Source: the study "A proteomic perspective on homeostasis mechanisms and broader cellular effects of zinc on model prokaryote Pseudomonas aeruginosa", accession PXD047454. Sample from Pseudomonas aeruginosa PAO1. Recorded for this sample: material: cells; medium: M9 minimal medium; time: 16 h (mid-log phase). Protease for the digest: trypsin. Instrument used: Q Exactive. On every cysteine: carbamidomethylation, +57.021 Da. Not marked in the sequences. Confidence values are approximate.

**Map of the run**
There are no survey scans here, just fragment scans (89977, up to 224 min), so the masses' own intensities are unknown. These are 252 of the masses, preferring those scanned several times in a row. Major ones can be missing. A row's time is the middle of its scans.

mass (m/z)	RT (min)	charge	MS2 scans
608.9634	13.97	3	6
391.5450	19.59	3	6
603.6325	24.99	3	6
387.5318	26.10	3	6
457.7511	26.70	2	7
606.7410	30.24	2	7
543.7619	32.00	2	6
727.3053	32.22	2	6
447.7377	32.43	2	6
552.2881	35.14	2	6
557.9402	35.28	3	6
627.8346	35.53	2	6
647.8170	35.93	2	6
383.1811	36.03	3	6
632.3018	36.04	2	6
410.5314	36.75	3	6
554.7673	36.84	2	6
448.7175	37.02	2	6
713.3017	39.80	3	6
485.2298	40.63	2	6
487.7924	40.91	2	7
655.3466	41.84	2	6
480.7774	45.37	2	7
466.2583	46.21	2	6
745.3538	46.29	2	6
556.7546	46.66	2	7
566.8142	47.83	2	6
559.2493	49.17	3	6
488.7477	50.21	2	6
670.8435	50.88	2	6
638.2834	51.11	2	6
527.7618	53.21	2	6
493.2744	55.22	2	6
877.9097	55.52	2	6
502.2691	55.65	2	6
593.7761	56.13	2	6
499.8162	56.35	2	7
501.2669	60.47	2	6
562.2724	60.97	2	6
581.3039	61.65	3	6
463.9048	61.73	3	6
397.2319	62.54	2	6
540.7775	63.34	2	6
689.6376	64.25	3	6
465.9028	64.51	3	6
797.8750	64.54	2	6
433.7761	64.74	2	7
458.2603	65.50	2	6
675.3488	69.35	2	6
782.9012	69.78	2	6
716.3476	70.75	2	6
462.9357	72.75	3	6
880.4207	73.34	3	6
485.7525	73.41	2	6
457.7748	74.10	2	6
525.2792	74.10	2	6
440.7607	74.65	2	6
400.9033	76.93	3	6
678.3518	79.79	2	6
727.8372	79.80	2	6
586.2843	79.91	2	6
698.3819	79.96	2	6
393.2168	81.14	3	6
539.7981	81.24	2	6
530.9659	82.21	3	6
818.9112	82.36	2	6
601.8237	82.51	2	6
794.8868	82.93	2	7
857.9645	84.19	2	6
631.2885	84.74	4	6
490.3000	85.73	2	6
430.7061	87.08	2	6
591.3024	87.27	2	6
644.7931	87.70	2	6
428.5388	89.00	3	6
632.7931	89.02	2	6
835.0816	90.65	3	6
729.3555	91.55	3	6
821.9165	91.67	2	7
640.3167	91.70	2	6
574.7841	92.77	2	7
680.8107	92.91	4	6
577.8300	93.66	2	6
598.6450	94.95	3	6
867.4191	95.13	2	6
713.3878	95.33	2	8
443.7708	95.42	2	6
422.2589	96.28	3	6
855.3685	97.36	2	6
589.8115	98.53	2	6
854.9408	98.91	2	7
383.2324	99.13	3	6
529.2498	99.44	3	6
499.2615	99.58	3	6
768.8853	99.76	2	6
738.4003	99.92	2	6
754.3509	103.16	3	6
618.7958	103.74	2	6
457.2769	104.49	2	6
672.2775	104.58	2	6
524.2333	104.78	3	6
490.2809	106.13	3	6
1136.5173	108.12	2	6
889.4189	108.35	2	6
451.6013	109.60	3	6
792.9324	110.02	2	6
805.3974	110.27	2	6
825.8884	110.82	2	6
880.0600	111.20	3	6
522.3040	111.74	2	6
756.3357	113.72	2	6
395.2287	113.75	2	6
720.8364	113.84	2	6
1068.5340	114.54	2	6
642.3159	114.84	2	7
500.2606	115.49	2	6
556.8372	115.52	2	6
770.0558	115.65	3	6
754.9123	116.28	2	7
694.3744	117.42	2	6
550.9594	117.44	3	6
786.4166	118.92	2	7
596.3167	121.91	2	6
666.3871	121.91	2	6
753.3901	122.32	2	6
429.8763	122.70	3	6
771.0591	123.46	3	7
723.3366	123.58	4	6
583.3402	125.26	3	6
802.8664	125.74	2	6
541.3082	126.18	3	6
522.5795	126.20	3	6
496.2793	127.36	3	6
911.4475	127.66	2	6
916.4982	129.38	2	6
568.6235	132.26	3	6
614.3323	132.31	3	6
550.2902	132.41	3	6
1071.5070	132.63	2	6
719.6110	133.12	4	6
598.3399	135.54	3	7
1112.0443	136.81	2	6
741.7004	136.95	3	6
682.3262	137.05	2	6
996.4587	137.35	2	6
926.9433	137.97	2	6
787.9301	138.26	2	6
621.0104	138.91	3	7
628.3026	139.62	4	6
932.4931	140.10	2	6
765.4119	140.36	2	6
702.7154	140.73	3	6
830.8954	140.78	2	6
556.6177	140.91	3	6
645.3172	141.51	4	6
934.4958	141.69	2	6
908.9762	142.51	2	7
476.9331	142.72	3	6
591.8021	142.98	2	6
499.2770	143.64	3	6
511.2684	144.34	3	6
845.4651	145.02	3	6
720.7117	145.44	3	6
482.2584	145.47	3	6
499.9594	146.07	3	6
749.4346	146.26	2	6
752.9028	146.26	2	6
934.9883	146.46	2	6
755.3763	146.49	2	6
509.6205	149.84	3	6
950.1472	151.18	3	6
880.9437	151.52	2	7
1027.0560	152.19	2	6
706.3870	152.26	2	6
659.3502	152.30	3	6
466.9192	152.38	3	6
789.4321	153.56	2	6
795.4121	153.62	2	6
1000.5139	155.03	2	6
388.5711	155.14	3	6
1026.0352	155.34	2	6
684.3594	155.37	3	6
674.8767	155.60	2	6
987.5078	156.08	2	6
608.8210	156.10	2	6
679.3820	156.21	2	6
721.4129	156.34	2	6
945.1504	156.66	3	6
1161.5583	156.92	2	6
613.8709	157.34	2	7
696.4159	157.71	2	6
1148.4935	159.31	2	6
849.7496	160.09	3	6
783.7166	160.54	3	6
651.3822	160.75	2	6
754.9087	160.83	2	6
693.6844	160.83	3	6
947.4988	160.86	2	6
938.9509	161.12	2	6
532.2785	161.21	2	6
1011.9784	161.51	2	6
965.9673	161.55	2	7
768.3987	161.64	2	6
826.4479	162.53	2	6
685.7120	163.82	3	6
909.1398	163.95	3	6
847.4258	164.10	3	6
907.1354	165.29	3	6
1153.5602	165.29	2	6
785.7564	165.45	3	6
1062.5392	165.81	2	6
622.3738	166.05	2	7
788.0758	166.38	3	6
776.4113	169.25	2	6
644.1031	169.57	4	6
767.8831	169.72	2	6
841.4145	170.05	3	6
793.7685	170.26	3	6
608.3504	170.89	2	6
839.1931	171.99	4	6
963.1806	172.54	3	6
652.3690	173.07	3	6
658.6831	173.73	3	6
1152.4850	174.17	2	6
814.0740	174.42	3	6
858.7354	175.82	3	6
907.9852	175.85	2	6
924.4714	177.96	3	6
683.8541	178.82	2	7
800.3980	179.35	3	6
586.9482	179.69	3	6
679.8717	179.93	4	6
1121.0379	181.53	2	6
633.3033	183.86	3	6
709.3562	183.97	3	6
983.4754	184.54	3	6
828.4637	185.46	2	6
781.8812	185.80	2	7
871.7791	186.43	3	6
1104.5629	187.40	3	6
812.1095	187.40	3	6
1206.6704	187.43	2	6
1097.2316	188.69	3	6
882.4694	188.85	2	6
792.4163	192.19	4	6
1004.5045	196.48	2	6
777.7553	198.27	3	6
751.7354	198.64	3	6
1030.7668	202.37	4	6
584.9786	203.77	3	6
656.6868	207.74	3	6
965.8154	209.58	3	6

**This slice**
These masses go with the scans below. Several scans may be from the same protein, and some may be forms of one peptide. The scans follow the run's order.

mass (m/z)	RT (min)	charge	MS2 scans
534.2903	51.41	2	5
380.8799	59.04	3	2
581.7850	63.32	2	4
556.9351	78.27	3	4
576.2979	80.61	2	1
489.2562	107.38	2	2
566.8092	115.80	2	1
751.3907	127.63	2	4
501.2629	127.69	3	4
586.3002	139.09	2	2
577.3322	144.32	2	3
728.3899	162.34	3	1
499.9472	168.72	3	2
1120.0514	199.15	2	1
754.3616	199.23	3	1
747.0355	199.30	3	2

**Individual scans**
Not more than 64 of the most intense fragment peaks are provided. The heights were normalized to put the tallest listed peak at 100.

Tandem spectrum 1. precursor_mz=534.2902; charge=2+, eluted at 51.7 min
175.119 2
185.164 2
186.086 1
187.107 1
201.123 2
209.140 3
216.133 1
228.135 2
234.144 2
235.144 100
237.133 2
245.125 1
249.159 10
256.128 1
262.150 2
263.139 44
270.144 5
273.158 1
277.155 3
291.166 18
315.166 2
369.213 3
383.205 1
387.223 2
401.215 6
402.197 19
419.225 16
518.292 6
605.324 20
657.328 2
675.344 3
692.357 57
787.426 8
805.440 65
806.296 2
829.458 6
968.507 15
Interpreted peaks:
m/z 186.09: QG internal
m/z 187.11: SV internal
m/z 201.12: LS internal
m/z 216.13: y(2)-H2O
m/z 228.14: VQ internal
m/z 234.14: y(2)
m/z 235.14: a(2)
m/z 245.13: b(2)-H2O
m/z 249.16: YL-CO internal
m/z 263.14: b(2)
m/z 273.16: y(3)-H2O
m/z 277.16: YL internal
m/z 291.17: y(3)
m/z 315.17: SVQ internal
m/z 387.22: LSSV internal
m/z 401.22: y(4)-H2O
m/z 402.20: y(4)-NH3
m/z 419.23: y(4)
m/z 518.29: y(5)
m/z 605.32: y(6)
m/z 692.36: y(7)
m/z 787.43: y(8)-H2O
m/z 805.44: y(8)
m/z 968.51: y(9)
Match: VYLSSVQGSK (confidence 99%)
Source protein: Uncharacterized protein PA1579 (PA1579, Q9I3D8)

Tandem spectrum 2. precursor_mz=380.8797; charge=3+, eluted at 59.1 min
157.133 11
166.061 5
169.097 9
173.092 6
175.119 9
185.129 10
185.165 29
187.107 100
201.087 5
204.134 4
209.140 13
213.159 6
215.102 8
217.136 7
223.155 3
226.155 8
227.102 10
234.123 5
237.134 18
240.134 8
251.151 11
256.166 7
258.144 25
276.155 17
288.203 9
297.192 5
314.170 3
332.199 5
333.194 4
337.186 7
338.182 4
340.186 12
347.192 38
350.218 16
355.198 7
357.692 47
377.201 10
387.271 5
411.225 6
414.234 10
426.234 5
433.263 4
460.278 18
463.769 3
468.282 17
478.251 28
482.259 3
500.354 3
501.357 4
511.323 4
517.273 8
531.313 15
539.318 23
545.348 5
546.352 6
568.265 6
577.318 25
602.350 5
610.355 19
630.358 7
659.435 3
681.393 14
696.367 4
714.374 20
Interpreted peaks:
m/z 187.11: a(2)
m/z 215.10: b(2)
m/z 258.14: y(2)-H2O
m/z 276.16: y(2)
m/z 314.17: b(3)
m/z 338.18: HVT internal
m/z 350.22: VIH internal
m/z 357.69: y(6)(2+)
m/z 377.20: y(3)
m/z 414.23: y(7)(2+)
m/z 463.77: y(8)(2+)
m/z 478.25: y(4)
m/z 577.32: y(5)
m/z 696.37: y(6)-H2O
m/z 714.37: y(6)
Match: DVVIHVTTEK (confidence 99%)
Source protein: Uncharacterized protein PA1579 (PA1579, Q9I3D8)
Likely co-fragmented peptide: KPELAAAIAEK (3+, m/z 380.89): b(2) 226.16, y(3) 347.19, b(3) 355.20, y(4) 460.28, b(4) 468.28, y(5) 531.31, b(5) 539.32, y(6) 602.35, b(6) 610.36, b(7) 681.39

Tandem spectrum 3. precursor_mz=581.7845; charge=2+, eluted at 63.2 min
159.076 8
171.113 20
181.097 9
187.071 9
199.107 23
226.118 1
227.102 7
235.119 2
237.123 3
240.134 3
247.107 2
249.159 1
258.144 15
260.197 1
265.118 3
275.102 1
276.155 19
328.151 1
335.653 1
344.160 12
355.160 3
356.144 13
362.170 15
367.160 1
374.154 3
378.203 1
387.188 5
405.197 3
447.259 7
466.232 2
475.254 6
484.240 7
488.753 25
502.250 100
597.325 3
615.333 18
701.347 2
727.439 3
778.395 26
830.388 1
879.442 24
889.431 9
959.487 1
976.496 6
Interpreted peaks:
m/z 159.08: a(2)
m/z 171.11: PT-CO internal
m/z 181.10: PT-H2O internal
m/z 187.07: b(2)
m/z 199.11: PT internal
m/z 227.10: PE internal
m/z 237.12: TY-CO internal
m/z 247.11: TY-H2O internal
m/z 258.14: y(2)-H2O
m/z 265.12: TY internal
m/z 276.16: y(2)
m/z 344.16: PTY-H2O internal
m/z 356.14: PEE internal
m/z 362.17: PTY internal
m/z 367.16: b(4)-H2O
m/z 378.20: TYI internal
m/z 387.19: y(3)-H2O
m/z 405.20: y(3)
m/z 475.25: PTYI internal
m/z 484.24: y(4)-H2O
m/z 488.75: y(8)(2+)
m/z 502.25: y(4)
m/z 597.33: y(5)-H2O
m/z 615.33: y(5)
m/z 701.35: PTYIPE internal
m/z 778.40: y(6)
m/z 879.44: y(7)
m/z 976.50: y(8)
Match: ADPTYIPEEK (confidence 99%)
Source protein: Uncharacterized protein PA1579 (PA1579, Q9I3D8)

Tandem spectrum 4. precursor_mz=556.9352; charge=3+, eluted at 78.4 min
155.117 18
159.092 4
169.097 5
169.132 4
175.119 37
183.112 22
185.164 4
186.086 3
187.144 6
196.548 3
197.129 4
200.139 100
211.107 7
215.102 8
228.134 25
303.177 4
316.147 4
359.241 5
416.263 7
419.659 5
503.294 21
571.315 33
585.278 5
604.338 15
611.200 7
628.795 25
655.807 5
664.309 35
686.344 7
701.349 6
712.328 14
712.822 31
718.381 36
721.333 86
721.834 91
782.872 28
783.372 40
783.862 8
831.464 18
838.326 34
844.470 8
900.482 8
Interpreted peaks: no assignments
Match: none found

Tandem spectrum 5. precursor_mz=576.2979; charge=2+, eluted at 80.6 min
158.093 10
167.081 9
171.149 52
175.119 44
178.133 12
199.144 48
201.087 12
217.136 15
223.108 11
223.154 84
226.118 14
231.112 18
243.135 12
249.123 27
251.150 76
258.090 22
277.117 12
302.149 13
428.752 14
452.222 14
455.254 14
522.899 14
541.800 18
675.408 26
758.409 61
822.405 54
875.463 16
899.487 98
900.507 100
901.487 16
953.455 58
Interpreted peaks:
m/z 158.09: y(1)-NH3
m/z 171.15: a(2)
m/z 175.12: y(1)
m/z 199.14: b(2)
m/z 452.22: y(3)
m/z 822.41: y(6)
m/z 953.46: y(7)
Match: VVMLEQNYR (confidence 98%)
Source protein: ATP-dependent DNA helicase Rep (rep, Q9HTQ8)

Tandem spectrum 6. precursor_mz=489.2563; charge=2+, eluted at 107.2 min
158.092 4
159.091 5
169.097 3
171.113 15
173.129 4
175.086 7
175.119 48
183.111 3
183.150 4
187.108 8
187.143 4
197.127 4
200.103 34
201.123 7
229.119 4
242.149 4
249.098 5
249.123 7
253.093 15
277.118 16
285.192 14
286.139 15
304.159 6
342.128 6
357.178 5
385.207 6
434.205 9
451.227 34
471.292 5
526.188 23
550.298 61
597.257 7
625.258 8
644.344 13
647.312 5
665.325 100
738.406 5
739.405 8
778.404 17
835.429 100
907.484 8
Interpreted peaks:
m/z 158.09: y(1)-NH3
m/z 171.11: GL internal
m/z 175.12: y(1)
m/z 200.10: b(3)
m/z 201.12: LD-CO internal
m/z 229.12: LD internal
m/z 242.15: AGL internal
m/z 249.12: FE-CO internal
m/z 277.12: FE internal
m/z 286.14: GLD internal
m/z 304.16: y(2)
m/z 357.18: AGLD internal
m/z 385.21: GLDV internal
m/z 434.21: y(3)-NH3
m/z 451.23: y(3)
m/z 550.30: y(4)
m/z 647.31: y(5)-H2O
m/z 665.33: y(5)
m/z 778.40: y(6)
m/z 835.43: y(7)
Match: AAGLDVFER (confidence 99%)
Source protein: MBL fold metallo-hydrolase (DT376_08795, A0A367MCH3)

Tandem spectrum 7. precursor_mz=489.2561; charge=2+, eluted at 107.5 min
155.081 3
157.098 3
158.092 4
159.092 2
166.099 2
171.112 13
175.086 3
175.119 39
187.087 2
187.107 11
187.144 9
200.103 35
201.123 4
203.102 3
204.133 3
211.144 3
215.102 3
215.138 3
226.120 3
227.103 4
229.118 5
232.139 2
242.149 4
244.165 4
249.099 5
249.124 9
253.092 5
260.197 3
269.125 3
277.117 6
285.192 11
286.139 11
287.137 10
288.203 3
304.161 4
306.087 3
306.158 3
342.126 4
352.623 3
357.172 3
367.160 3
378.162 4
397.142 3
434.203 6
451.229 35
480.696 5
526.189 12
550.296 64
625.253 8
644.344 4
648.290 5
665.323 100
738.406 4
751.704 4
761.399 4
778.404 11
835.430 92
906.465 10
The same precursor as scan 6 and at about the same time. Recurring here: that scan's b(3), y(1), y(2), y(3), y(4), y(5), y(6) and y(7).
Interpreted peaks:
m/z 158.09: y(1)-NH3
m/z 171.11: GL internal
m/z 175.12: y(1)
m/z 187.11: DV-CO internal
m/z 200.10: b(3)
m/z 201.12: LD-CO internal
m/z 215.10: DV internal
m/z 229.12: LD internal
m/z 242.15: AGL internal
m/z 249.12: FE-CO internal
m/z 277.12: FE internal
m/z 286.14: GLD internal
m/z 287.14: y(2)-NH3
m/z 304.16: y(2)
m/z 434.20: y(3)-NH3
m/z 451.23: y(3)
m/z 550.30: y(4)
m/z 665.32: y(5)
m/z 778.40: y(6)
m/z 835.43: y(7)
m/z 906.47: y(8)
Match: AAGLDVFER (confidence 99%)
Source protein: MBL fold metallo-hydrolase (DT376_08795, A0A367MCH3)

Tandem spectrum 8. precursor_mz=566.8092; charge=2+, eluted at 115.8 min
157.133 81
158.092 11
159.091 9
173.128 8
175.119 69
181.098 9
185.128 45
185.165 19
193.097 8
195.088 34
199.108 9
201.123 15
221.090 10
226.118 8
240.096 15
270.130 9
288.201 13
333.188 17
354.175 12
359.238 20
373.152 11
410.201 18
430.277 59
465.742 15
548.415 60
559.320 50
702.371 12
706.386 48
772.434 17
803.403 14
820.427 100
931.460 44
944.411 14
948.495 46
Interpreted peaks:
m/z 157.13: a(2)
m/z 158.09: y(1)-NH3
m/z 175.12: y(1)
m/z 185.13: b(2)
m/z 288.20: y(2)
m/z 359.24: y(3)
m/z 410.20: b(4)-NH3
m/z 430.28: y(4)
m/z 465.74: y(8)-H2O(2+)
m/z 559.32: y(5)
m/z 706.39: y(6)
m/z 803.40: y(7)-NH3
m/z 820.43: y(7)
m/z 931.46: y(8)-NH3
m/z 948.50: y(8)
Match: ALQNFEAALR (confidence 99%)
Source protein: MBL fold metallo-hydrolase (DT376_08795, A0A367MCH3)

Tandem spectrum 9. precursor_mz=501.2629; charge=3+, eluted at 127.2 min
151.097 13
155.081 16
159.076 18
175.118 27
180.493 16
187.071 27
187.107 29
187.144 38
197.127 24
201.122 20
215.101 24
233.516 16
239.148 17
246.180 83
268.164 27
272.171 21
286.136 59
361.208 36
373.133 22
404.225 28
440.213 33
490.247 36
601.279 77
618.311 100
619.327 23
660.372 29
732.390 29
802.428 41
Interpreted peaks:
m/z 159.08: a(2)
m/z 187.07: b(2)
m/z 187.11: DV-CO internal
m/z 215.10: DV internal
m/z 246.18: y(2)
m/z 286.14: b(3)
m/z 361.21: y(3)
m/z 373.13: QED internal
m/z 440.21: b(5)-H2O
m/z 490.25: y(4)
m/z 601.28: y(5)-NH3
m/z 618.31: y(5)
m/z 802.43: y(7)
Match: ADVATIEALQEDVK (confidence 99%)
Source protein: Uncharacterized protein PA1579 (PA1579, Q9I3D8)

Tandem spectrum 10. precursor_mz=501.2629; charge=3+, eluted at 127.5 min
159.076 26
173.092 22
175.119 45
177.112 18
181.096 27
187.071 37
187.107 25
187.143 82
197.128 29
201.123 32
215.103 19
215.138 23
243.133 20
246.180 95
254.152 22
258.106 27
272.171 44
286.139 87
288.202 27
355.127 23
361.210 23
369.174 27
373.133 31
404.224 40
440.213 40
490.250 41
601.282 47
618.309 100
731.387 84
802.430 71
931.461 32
The same precursor as scan 9 and at about the same time. Recurring here: that scan's b(2), b(3), y(2), y(3), y(4), y(5) and y(7).
Interpreted peaks:
m/z 159.08: a(2)
m/z 173.09: AT internal
m/z 187.07: b(2)
m/z 187.11: DV-CO internal
m/z 187.14: TI-CO internal
m/z 197.13: TI-H2O internal
m/z 215.10: DV internal
m/z 215.14: TI internal
m/z 243.13: IE internal
m/z 246.18: y(2)
m/z 258.11: QE internal
m/z 286.14: b(3)
m/z 355.13: QED-H2O internal
m/z 361.21: y(3)
m/z 373.13: QED internal
m/z 440.21: b(5)-H2O
m/z 490.25: y(4)
m/z 601.28: y(5)-NH3
m/z 618.31: y(5)
m/z 731.39: y(6)
m/z 802.43: y(7)
Match: ADVATIEALQEDVK (confidence 99%)
Source protein: Uncharacterized protein PA1579 (PA1579, Q9I3D8)

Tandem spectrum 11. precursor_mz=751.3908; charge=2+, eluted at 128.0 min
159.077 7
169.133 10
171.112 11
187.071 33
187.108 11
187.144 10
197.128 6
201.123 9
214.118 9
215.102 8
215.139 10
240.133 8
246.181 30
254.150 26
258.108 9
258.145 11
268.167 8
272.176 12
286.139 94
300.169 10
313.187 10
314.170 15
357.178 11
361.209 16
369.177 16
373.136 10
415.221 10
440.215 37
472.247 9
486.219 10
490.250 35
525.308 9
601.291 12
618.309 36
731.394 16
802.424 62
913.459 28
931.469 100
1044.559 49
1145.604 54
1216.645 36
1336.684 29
Same neutral mass as scan 9, at another charge. Shared peaks include scan 9's b(2), b(3), y(2), y(3), y(4), y(5) and y(7).
Interpreted peaks:
m/z 159.08: a(2)
m/z 171.11: VA internal
m/z 187.07: b(2)
m/z 187.11: DV-CO internal
m/z 187.14: TI-CO internal
m/z 197.13: TI-H2O internal
m/z 215.10: DV internal
m/z 215.14: TI internal
m/z 246.18: y(2)
m/z 258.11: QE internal
m/z 258.15: a(3)
m/z 286.14: b(3)
m/z 313.19: ALQ internal
m/z 314.17: IEA internal
m/z 357.18: b(4)
m/z 361.21: y(3)
m/z 373.14: QED internal
m/z 415.22: ATIE internal
m/z 440.22: b(5)-H2O
m/z 486.22: LQED internal
m/z 490.25: y(4)
m/z 618.31: y(5)
m/z 731.39: y(6)
m/z 802.42: y(7)
m/z 913.46: y(8)-H2O
m/z 931.47: y(8)
m/z 1044.56: y(9)
m/z 1145.60: y(10)
m/z 1216.65: y(11)
Match: ADVATIEALQEDVK (confidence 99%)
Source protein: Uncharacterized protein PA1579 (PA1579, Q9I3D8)

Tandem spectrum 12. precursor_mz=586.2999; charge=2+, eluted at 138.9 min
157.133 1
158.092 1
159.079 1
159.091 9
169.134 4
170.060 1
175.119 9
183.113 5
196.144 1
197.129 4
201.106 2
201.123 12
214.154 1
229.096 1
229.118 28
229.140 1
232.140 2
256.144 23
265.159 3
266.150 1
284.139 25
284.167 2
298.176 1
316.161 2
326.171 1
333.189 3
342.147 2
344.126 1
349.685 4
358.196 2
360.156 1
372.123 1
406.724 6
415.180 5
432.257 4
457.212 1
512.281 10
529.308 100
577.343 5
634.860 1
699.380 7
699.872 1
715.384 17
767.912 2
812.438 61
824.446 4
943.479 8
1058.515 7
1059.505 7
Interpreted peaks:
m/z 158.09: y(1)-NH3
m/z 159.09: imm. W
m/z 169.13: PV-CO internal
m/z 175.12: y(1)
m/z 197.13: PV internal
m/z 201.12: a(2)
m/z 229.12: b(2)
m/z 232.14: y(2)
m/z 256.14: PW-CO internal
m/z 265.16: y(5)(2+)
m/z 284.14: PW internal
m/z 298.18: PVT internal
m/z 316.16: y(3)-NH3
m/z 333.19: y(3)
m/z 342.15: b(3)-H2O
m/z 344.13: DMP internal
m/z 349.69: y(6)-NH3(2+)
m/z 358.20: y(6)(2+)
m/z 360.16: b(3)
m/z 406.72: y(7)(2+)
m/z 415.18: MPW internal
m/z 432.26: y(4)
m/z 457.21: b(4)
m/z 512.28: y(5)-NH3
m/z 529.31: y(5)
m/z 715.38: y(6)
m/z 812.44: y(7)
m/z 943.48: y(8)
m/z 1058.52: y(9)
Match: IDMPWPVTGR (confidence 99%)
Source protein: Uncharacterized protein PA1579 (PA1579, Q9I3D8)

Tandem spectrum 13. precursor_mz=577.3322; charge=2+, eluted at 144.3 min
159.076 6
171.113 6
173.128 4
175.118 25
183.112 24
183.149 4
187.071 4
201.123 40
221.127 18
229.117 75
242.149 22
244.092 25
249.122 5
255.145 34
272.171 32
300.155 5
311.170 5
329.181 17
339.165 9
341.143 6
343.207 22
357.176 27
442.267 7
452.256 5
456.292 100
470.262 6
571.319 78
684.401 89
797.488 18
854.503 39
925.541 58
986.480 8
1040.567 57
Interpreted peaks:
m/z 159.08: DA-CO internal
m/z 171.11: GL internal
m/z 175.12: y(1)
m/z 187.07: DA internal
m/z 201.12: a(2)
m/z 229.12: b(2)
m/z 242.15: AGL internal
m/z 244.09: DAG internal
m/z 255.15: y(2)-NH3
m/z 272.17: y(2)
m/z 300.16: b(3)
m/z 329.18: a(4)
m/z 339.17: b(4)-H2O
m/z 343.21: y(3)
m/z 357.18: b(4)
m/z 442.27: a(5)
m/z 456.29: y(4)
m/z 470.26: b(5)
m/z 571.32: y(5)
m/z 684.40: y(6)
m/z 797.49: y(7)
m/z 854.50: y(8)
m/z 925.54: y(9)
m/z 1040.57: y(10)
Match: LDAGLLDLAPR (confidence 99%)
Source protein: MBL fold metallo-hydrolase (DT376_08795, A0A367MCH3)

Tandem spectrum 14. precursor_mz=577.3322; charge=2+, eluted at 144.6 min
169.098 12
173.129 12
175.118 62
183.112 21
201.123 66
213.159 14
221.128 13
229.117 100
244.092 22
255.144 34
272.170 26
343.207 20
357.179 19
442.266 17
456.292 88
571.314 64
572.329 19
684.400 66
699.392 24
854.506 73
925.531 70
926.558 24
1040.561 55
The same precursor as scan 13 and at about the same time. Recurring here: scan 13's y(2), y(3), y(4), y(5), y(6), y(8), y(9) and y(10).
Interpreted peaks:
m/z 169.10: AP internal
m/z 175.12: y(1)
m/z 201.12: a(2)
m/z 229.12: b(2)
m/z 244.09: DAG internal
m/z 255.14: y(2)-NH3
m/z 272.17: y(2)
m/z 343.21: y(3)
m/z 357.18: b(4)
m/z 456.29: y(4)
m/z 571.31: y(5)
m/z 684.40: y(6)
m/z 854.51: y(8)
m/z 925.53: y(9)
m/z 1040.56: y(10)
Match: LDAGLLDLAPR (confidence 99%)
Source protein: MBL fold metallo-hydrolase (DT376_08795, A0A367MCH3)

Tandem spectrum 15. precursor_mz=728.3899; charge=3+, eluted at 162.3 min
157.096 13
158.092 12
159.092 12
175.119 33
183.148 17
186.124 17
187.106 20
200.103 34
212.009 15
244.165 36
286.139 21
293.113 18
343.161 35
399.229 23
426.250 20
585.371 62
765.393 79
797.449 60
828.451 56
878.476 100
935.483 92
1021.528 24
Interpreted peaks:
m/z 158.09: y(1)-NH3
m/z 175.12: y(1)
m/z 200.10: b(3)
m/z 286.14: GLD internal
m/z 399.23: y(7)(2+)
m/z 585.37: y(5)
m/z 797.45: y(7)
m/z 935.48: y(16)(2+)
Match: AAGLDVFEREPLSPDSPLLR as its M+1 isotope (confidence 90%)
Source protein: MBL fold metallo-hydrolase (DT376_08795, A0A367MCH3)

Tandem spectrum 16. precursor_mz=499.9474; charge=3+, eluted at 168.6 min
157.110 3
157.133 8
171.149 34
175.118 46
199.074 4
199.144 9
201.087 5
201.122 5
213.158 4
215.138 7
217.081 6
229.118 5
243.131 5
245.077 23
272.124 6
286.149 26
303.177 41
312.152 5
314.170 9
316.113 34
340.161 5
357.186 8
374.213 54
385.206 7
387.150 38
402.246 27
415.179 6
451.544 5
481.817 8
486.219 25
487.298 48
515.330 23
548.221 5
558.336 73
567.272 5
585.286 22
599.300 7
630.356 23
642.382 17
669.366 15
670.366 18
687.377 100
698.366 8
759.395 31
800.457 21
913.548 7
Interpreted peaks:
m/z 157.11: y(1)-H2O
m/z 171.15: a(2)
m/z 175.12: y(1)
m/z 199.14: b(2)
m/z 201.09: EA internal
m/z 215.14: IE-CO internal
m/z 217.08: DE-CO internal
m/z 243.13: IE internal
m/z 245.08: DE internal
m/z 272.12: EAA internal
m/z 286.15: y(2)-NH3
m/z 303.18: y(2)
m/z 314.17: b(3)
m/z 316.11: DEA internal
m/z 357.19: y(3)-NH3
m/z 374.21: y(3)
m/z 385.21: EAAL internal
m/z 387.15: DEAA internal
m/z 415.18: VDEA internal
m/z 487.30: y(4)
m/z 558.34: y(5)
m/z 567.27: b(6)-H2O
m/z 585.29: b(6)
m/z 669.37: y(6)-H2O
m/z 687.38: y(6)
m/z 698.37: b(7)
m/z 800.46: y(7)
m/z 913.55: y(8)
Match: VVDEAALIEALAQR (confidence 99%)
Source protein: MBL fold metallo-hydrolase (DT376_08795, A0A367MCH3)
Likely co-fragmented peptide: AKLESLVEDLVQR (3+, m/z 500.62): y(3) 402.25, y(4) 515.33, y(5) 630.36, b(6) 642.38, y(6) 759.40

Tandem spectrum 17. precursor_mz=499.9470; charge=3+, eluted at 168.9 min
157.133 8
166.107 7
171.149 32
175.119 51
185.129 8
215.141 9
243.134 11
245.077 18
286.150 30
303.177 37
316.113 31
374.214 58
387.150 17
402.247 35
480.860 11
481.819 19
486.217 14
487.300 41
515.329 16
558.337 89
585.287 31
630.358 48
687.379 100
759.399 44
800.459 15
Same precursor as scan 16 and at about the same time. Shared peaks include that scan's b(6), y(1), y(2), y(3), y(4), y(5), y(6) and y(7).
Interpreted peaks:
m/z 157.13: AL-CO internal
m/z 171.15: a(2)
m/z 175.12: y(1)
m/z 185.13: AL internal
m/z 215.14: IE-CO internal
m/z 243.13: IE internal
m/z 245.08: DE internal
m/z 286.15: y(2)-NH3
m/z 303.18: y(2)
m/z 316.11: DEA internal
m/z 374.21: y(3)
m/z 387.15: DEAA internal
m/z 487.30: y(4)
m/z 558.34: y(5)
m/z 585.29: b(6)
m/z 687.38: y(6)
m/z 800.46: y(7)
Match: VVDEAALIEALAQR (confidence 99%)
Source protein: MBL fold metallo-hydrolase (DT376_08795, A0A367MCH3)
Likely co-fragmented peptide: AKLESLVEDLVQR (3+, m/z 500.62): y(3) 402.25, y(4) 515.33, y(5) 630.36, y(6) 759.40

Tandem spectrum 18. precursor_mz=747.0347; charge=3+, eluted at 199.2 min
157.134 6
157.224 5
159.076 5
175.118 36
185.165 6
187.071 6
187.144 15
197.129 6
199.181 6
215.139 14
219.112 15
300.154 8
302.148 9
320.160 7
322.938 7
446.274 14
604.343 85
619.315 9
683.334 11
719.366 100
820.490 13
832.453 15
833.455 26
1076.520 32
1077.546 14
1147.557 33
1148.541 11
Interpreted peaks:
m/z 159.08: GT internal
m/z 175.12: y(1)
m/z 187.07: EG internal
m/z 187.14: TL-CO internal
m/z 197.13: TL-H2O internal
m/z 215.14: TL internal
m/z 219.11: b(2)
m/z 300.15: EGL internal
m/z 302.15: b(3)-H2O
m/z 320.16: b(3)
m/z 446.27: y(4)
m/z 604.34: y(6)
m/z 619.32: b(6)
m/z 719.37: y(7)
m/z 832.45: y(8)
m/z 1076.52: y(10)
m/z 1147.56: y(11)
Match: FATEGLMQTLADELDGTSAIR (confidence 99%)
Source protein: Probable short-chain dehydrogenase (PA3173, Q9HZ61)

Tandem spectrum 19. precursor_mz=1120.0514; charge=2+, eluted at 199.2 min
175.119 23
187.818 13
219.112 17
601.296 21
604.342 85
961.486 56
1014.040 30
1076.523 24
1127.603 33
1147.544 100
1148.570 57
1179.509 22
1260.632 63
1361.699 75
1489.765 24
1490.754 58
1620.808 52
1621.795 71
The same neutral mass as scan 18, at another charge and at about the same time. The peaks in common include that scan's b(2), y(1), y(6), y(10) and y(11).
Interpreted peaks:
m/z 175.12: y(1)
m/z 219.11: b(2)
m/z 601.30: b(6)-H2O
m/z 604.34: y(6)
m/z 961.49: y(9)
m/z 1076.52: y(10)
m/z 1147.54: y(11)
m/z 1260.63: y(12)
m/z 1361.70: y(13)
m/z 1489.77: y(14)
m/z 1620.81: y(15)
Match: FATEGLMQTLADELDGTSAIR (confidence 99%)
Source protein: Probable short-chain dehydrogenase (PA3173, Q9HZ61)

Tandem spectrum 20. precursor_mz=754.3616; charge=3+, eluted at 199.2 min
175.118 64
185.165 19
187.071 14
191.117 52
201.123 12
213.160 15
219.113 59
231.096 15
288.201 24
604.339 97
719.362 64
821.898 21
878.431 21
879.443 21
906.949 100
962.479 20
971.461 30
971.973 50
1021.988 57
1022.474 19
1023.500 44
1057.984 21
Interpreted peaks:
m/z 175.12: y(1)
m/z 187.07: EG internal
m/z 191.12: a(2)
m/z 219.11: b(2)
m/z 231.10: TE internal
m/z 288.20: y(2)
m/z 604.34: y(6)
m/z 719.36: y(7)
m/z 821.90: y(15)(2+)
m/z 878.43: y(16)(2+)
m/z 906.95: y(17)(2+)
m/z 971.46: y(18)(2+)
m/z 1021.99: y(19)(2+)
Match: FATEGLMQTLADELDGTSAIR with a sodium ion in place of a proton (+21.982 Da); the site is not settled (confidence 40%)
Source protein: Probable short-chain dehydrogenase (PA3173, Q9HZ61), if the peptide is right

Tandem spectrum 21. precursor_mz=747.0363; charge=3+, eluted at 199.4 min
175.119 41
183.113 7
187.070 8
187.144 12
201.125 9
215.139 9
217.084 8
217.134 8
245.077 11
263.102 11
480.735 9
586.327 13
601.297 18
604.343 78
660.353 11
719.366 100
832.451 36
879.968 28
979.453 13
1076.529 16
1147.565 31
The same neutral mass as scan 19, at another charge and at about the same time. Recurring here: that scan's y(1), y(6), y(10) and y(11).
Interpreted peaks:
m/z 175.12: y(1)
m/z 187.07: EG internal
m/z 187.14: TL-CO internal
m/z 215.14: TL internal
m/z 217.08: DE-CO internal
m/z 245.08: DE internal
m/z 586.33: y(6)-H2O
m/z 601.30: b(6)-H2O
m/z 604.34: y(6)
m/z 719.37: y(7)
m/z 832.45: y(8)
m/z 979.45: b(9)
m/z 1076.53: y(10)
m/z 1147.57: y(11)
Match: FATEGLMQTLADELDGTSAIR (confidence 90%)
Source protein: Probable short-chain dehydrogenase (PA3173, Q9HZ61)

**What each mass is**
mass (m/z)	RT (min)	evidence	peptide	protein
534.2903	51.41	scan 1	VYLSSVQGSK	PA1579
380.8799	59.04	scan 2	DVVIHVTTEK	PA1579
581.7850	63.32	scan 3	ADPTYIPEEK	PA1579
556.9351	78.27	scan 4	unknown	-
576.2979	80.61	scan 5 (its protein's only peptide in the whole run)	VVMLEQNYR	rep (rests on one peptide)
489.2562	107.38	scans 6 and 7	AAGLDVFER	MBL fold metallo-hydrolase (A0A367MCH3)
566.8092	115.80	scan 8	ALQNFEAALR	MBL fold metallo-hydrolase (A0A367MCH3)
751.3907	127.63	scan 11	ADVATIEALQEDVK	PA1579
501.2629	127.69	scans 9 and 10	ADVATIEALQEDVK	PA1579
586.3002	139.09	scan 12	IDMPWPVTGR	PA1579
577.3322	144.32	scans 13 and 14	LDAGLLDLAPR	MBL fold metallo-hydrolase (A0A367MCH3)
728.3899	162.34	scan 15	AAGLDVFEREPLSPDSPLLR as its M+1 isotope	MBL fold metallo-hydrolase (A0A367MCH3)
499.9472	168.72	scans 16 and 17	VVDEAALIEALAQR	MBL fold metallo-hydrolase (A0A367MCH3)
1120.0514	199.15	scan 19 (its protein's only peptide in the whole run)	FATEGLMQTLADELDGTSAIR	Probable short-chain dehydrogenase (Q9HZ61) (rests on one peptide)
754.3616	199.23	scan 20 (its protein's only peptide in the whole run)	FATEGLMQTLADELDGTSAIR, carrying a sodium ion in place of a proton (+21.982 Da) at an undetermined site (only a guess)	Probable short-chain dehydrogenase (Q9HZ61), if the peptide is right (rests on one peptide)
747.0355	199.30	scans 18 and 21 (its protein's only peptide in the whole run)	FATEGLMQTLADELDGTSAIR	Probable short-chain dehydrogenase (Q9HZ61) (rests on one peptide)

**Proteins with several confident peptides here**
- Scans 1, 2, 3, 9, 10, 11 and 12: 5 peptides of Uncharacterized protein PA1579 (PA1579, Q9I3D8). These scans cover residues 37-46, 58-71, 99-118 and 130-139 of its 202 residues.
- Scans 6, 7, 8, 13, 14, 15, 16 and 17: 5 peptides of MBL fold metallo-hydrolase (DT376_08795, A0A367MCH3). These scans cover residues 130-140, 314-327, 331-350 and 375-384 of its 400 residues.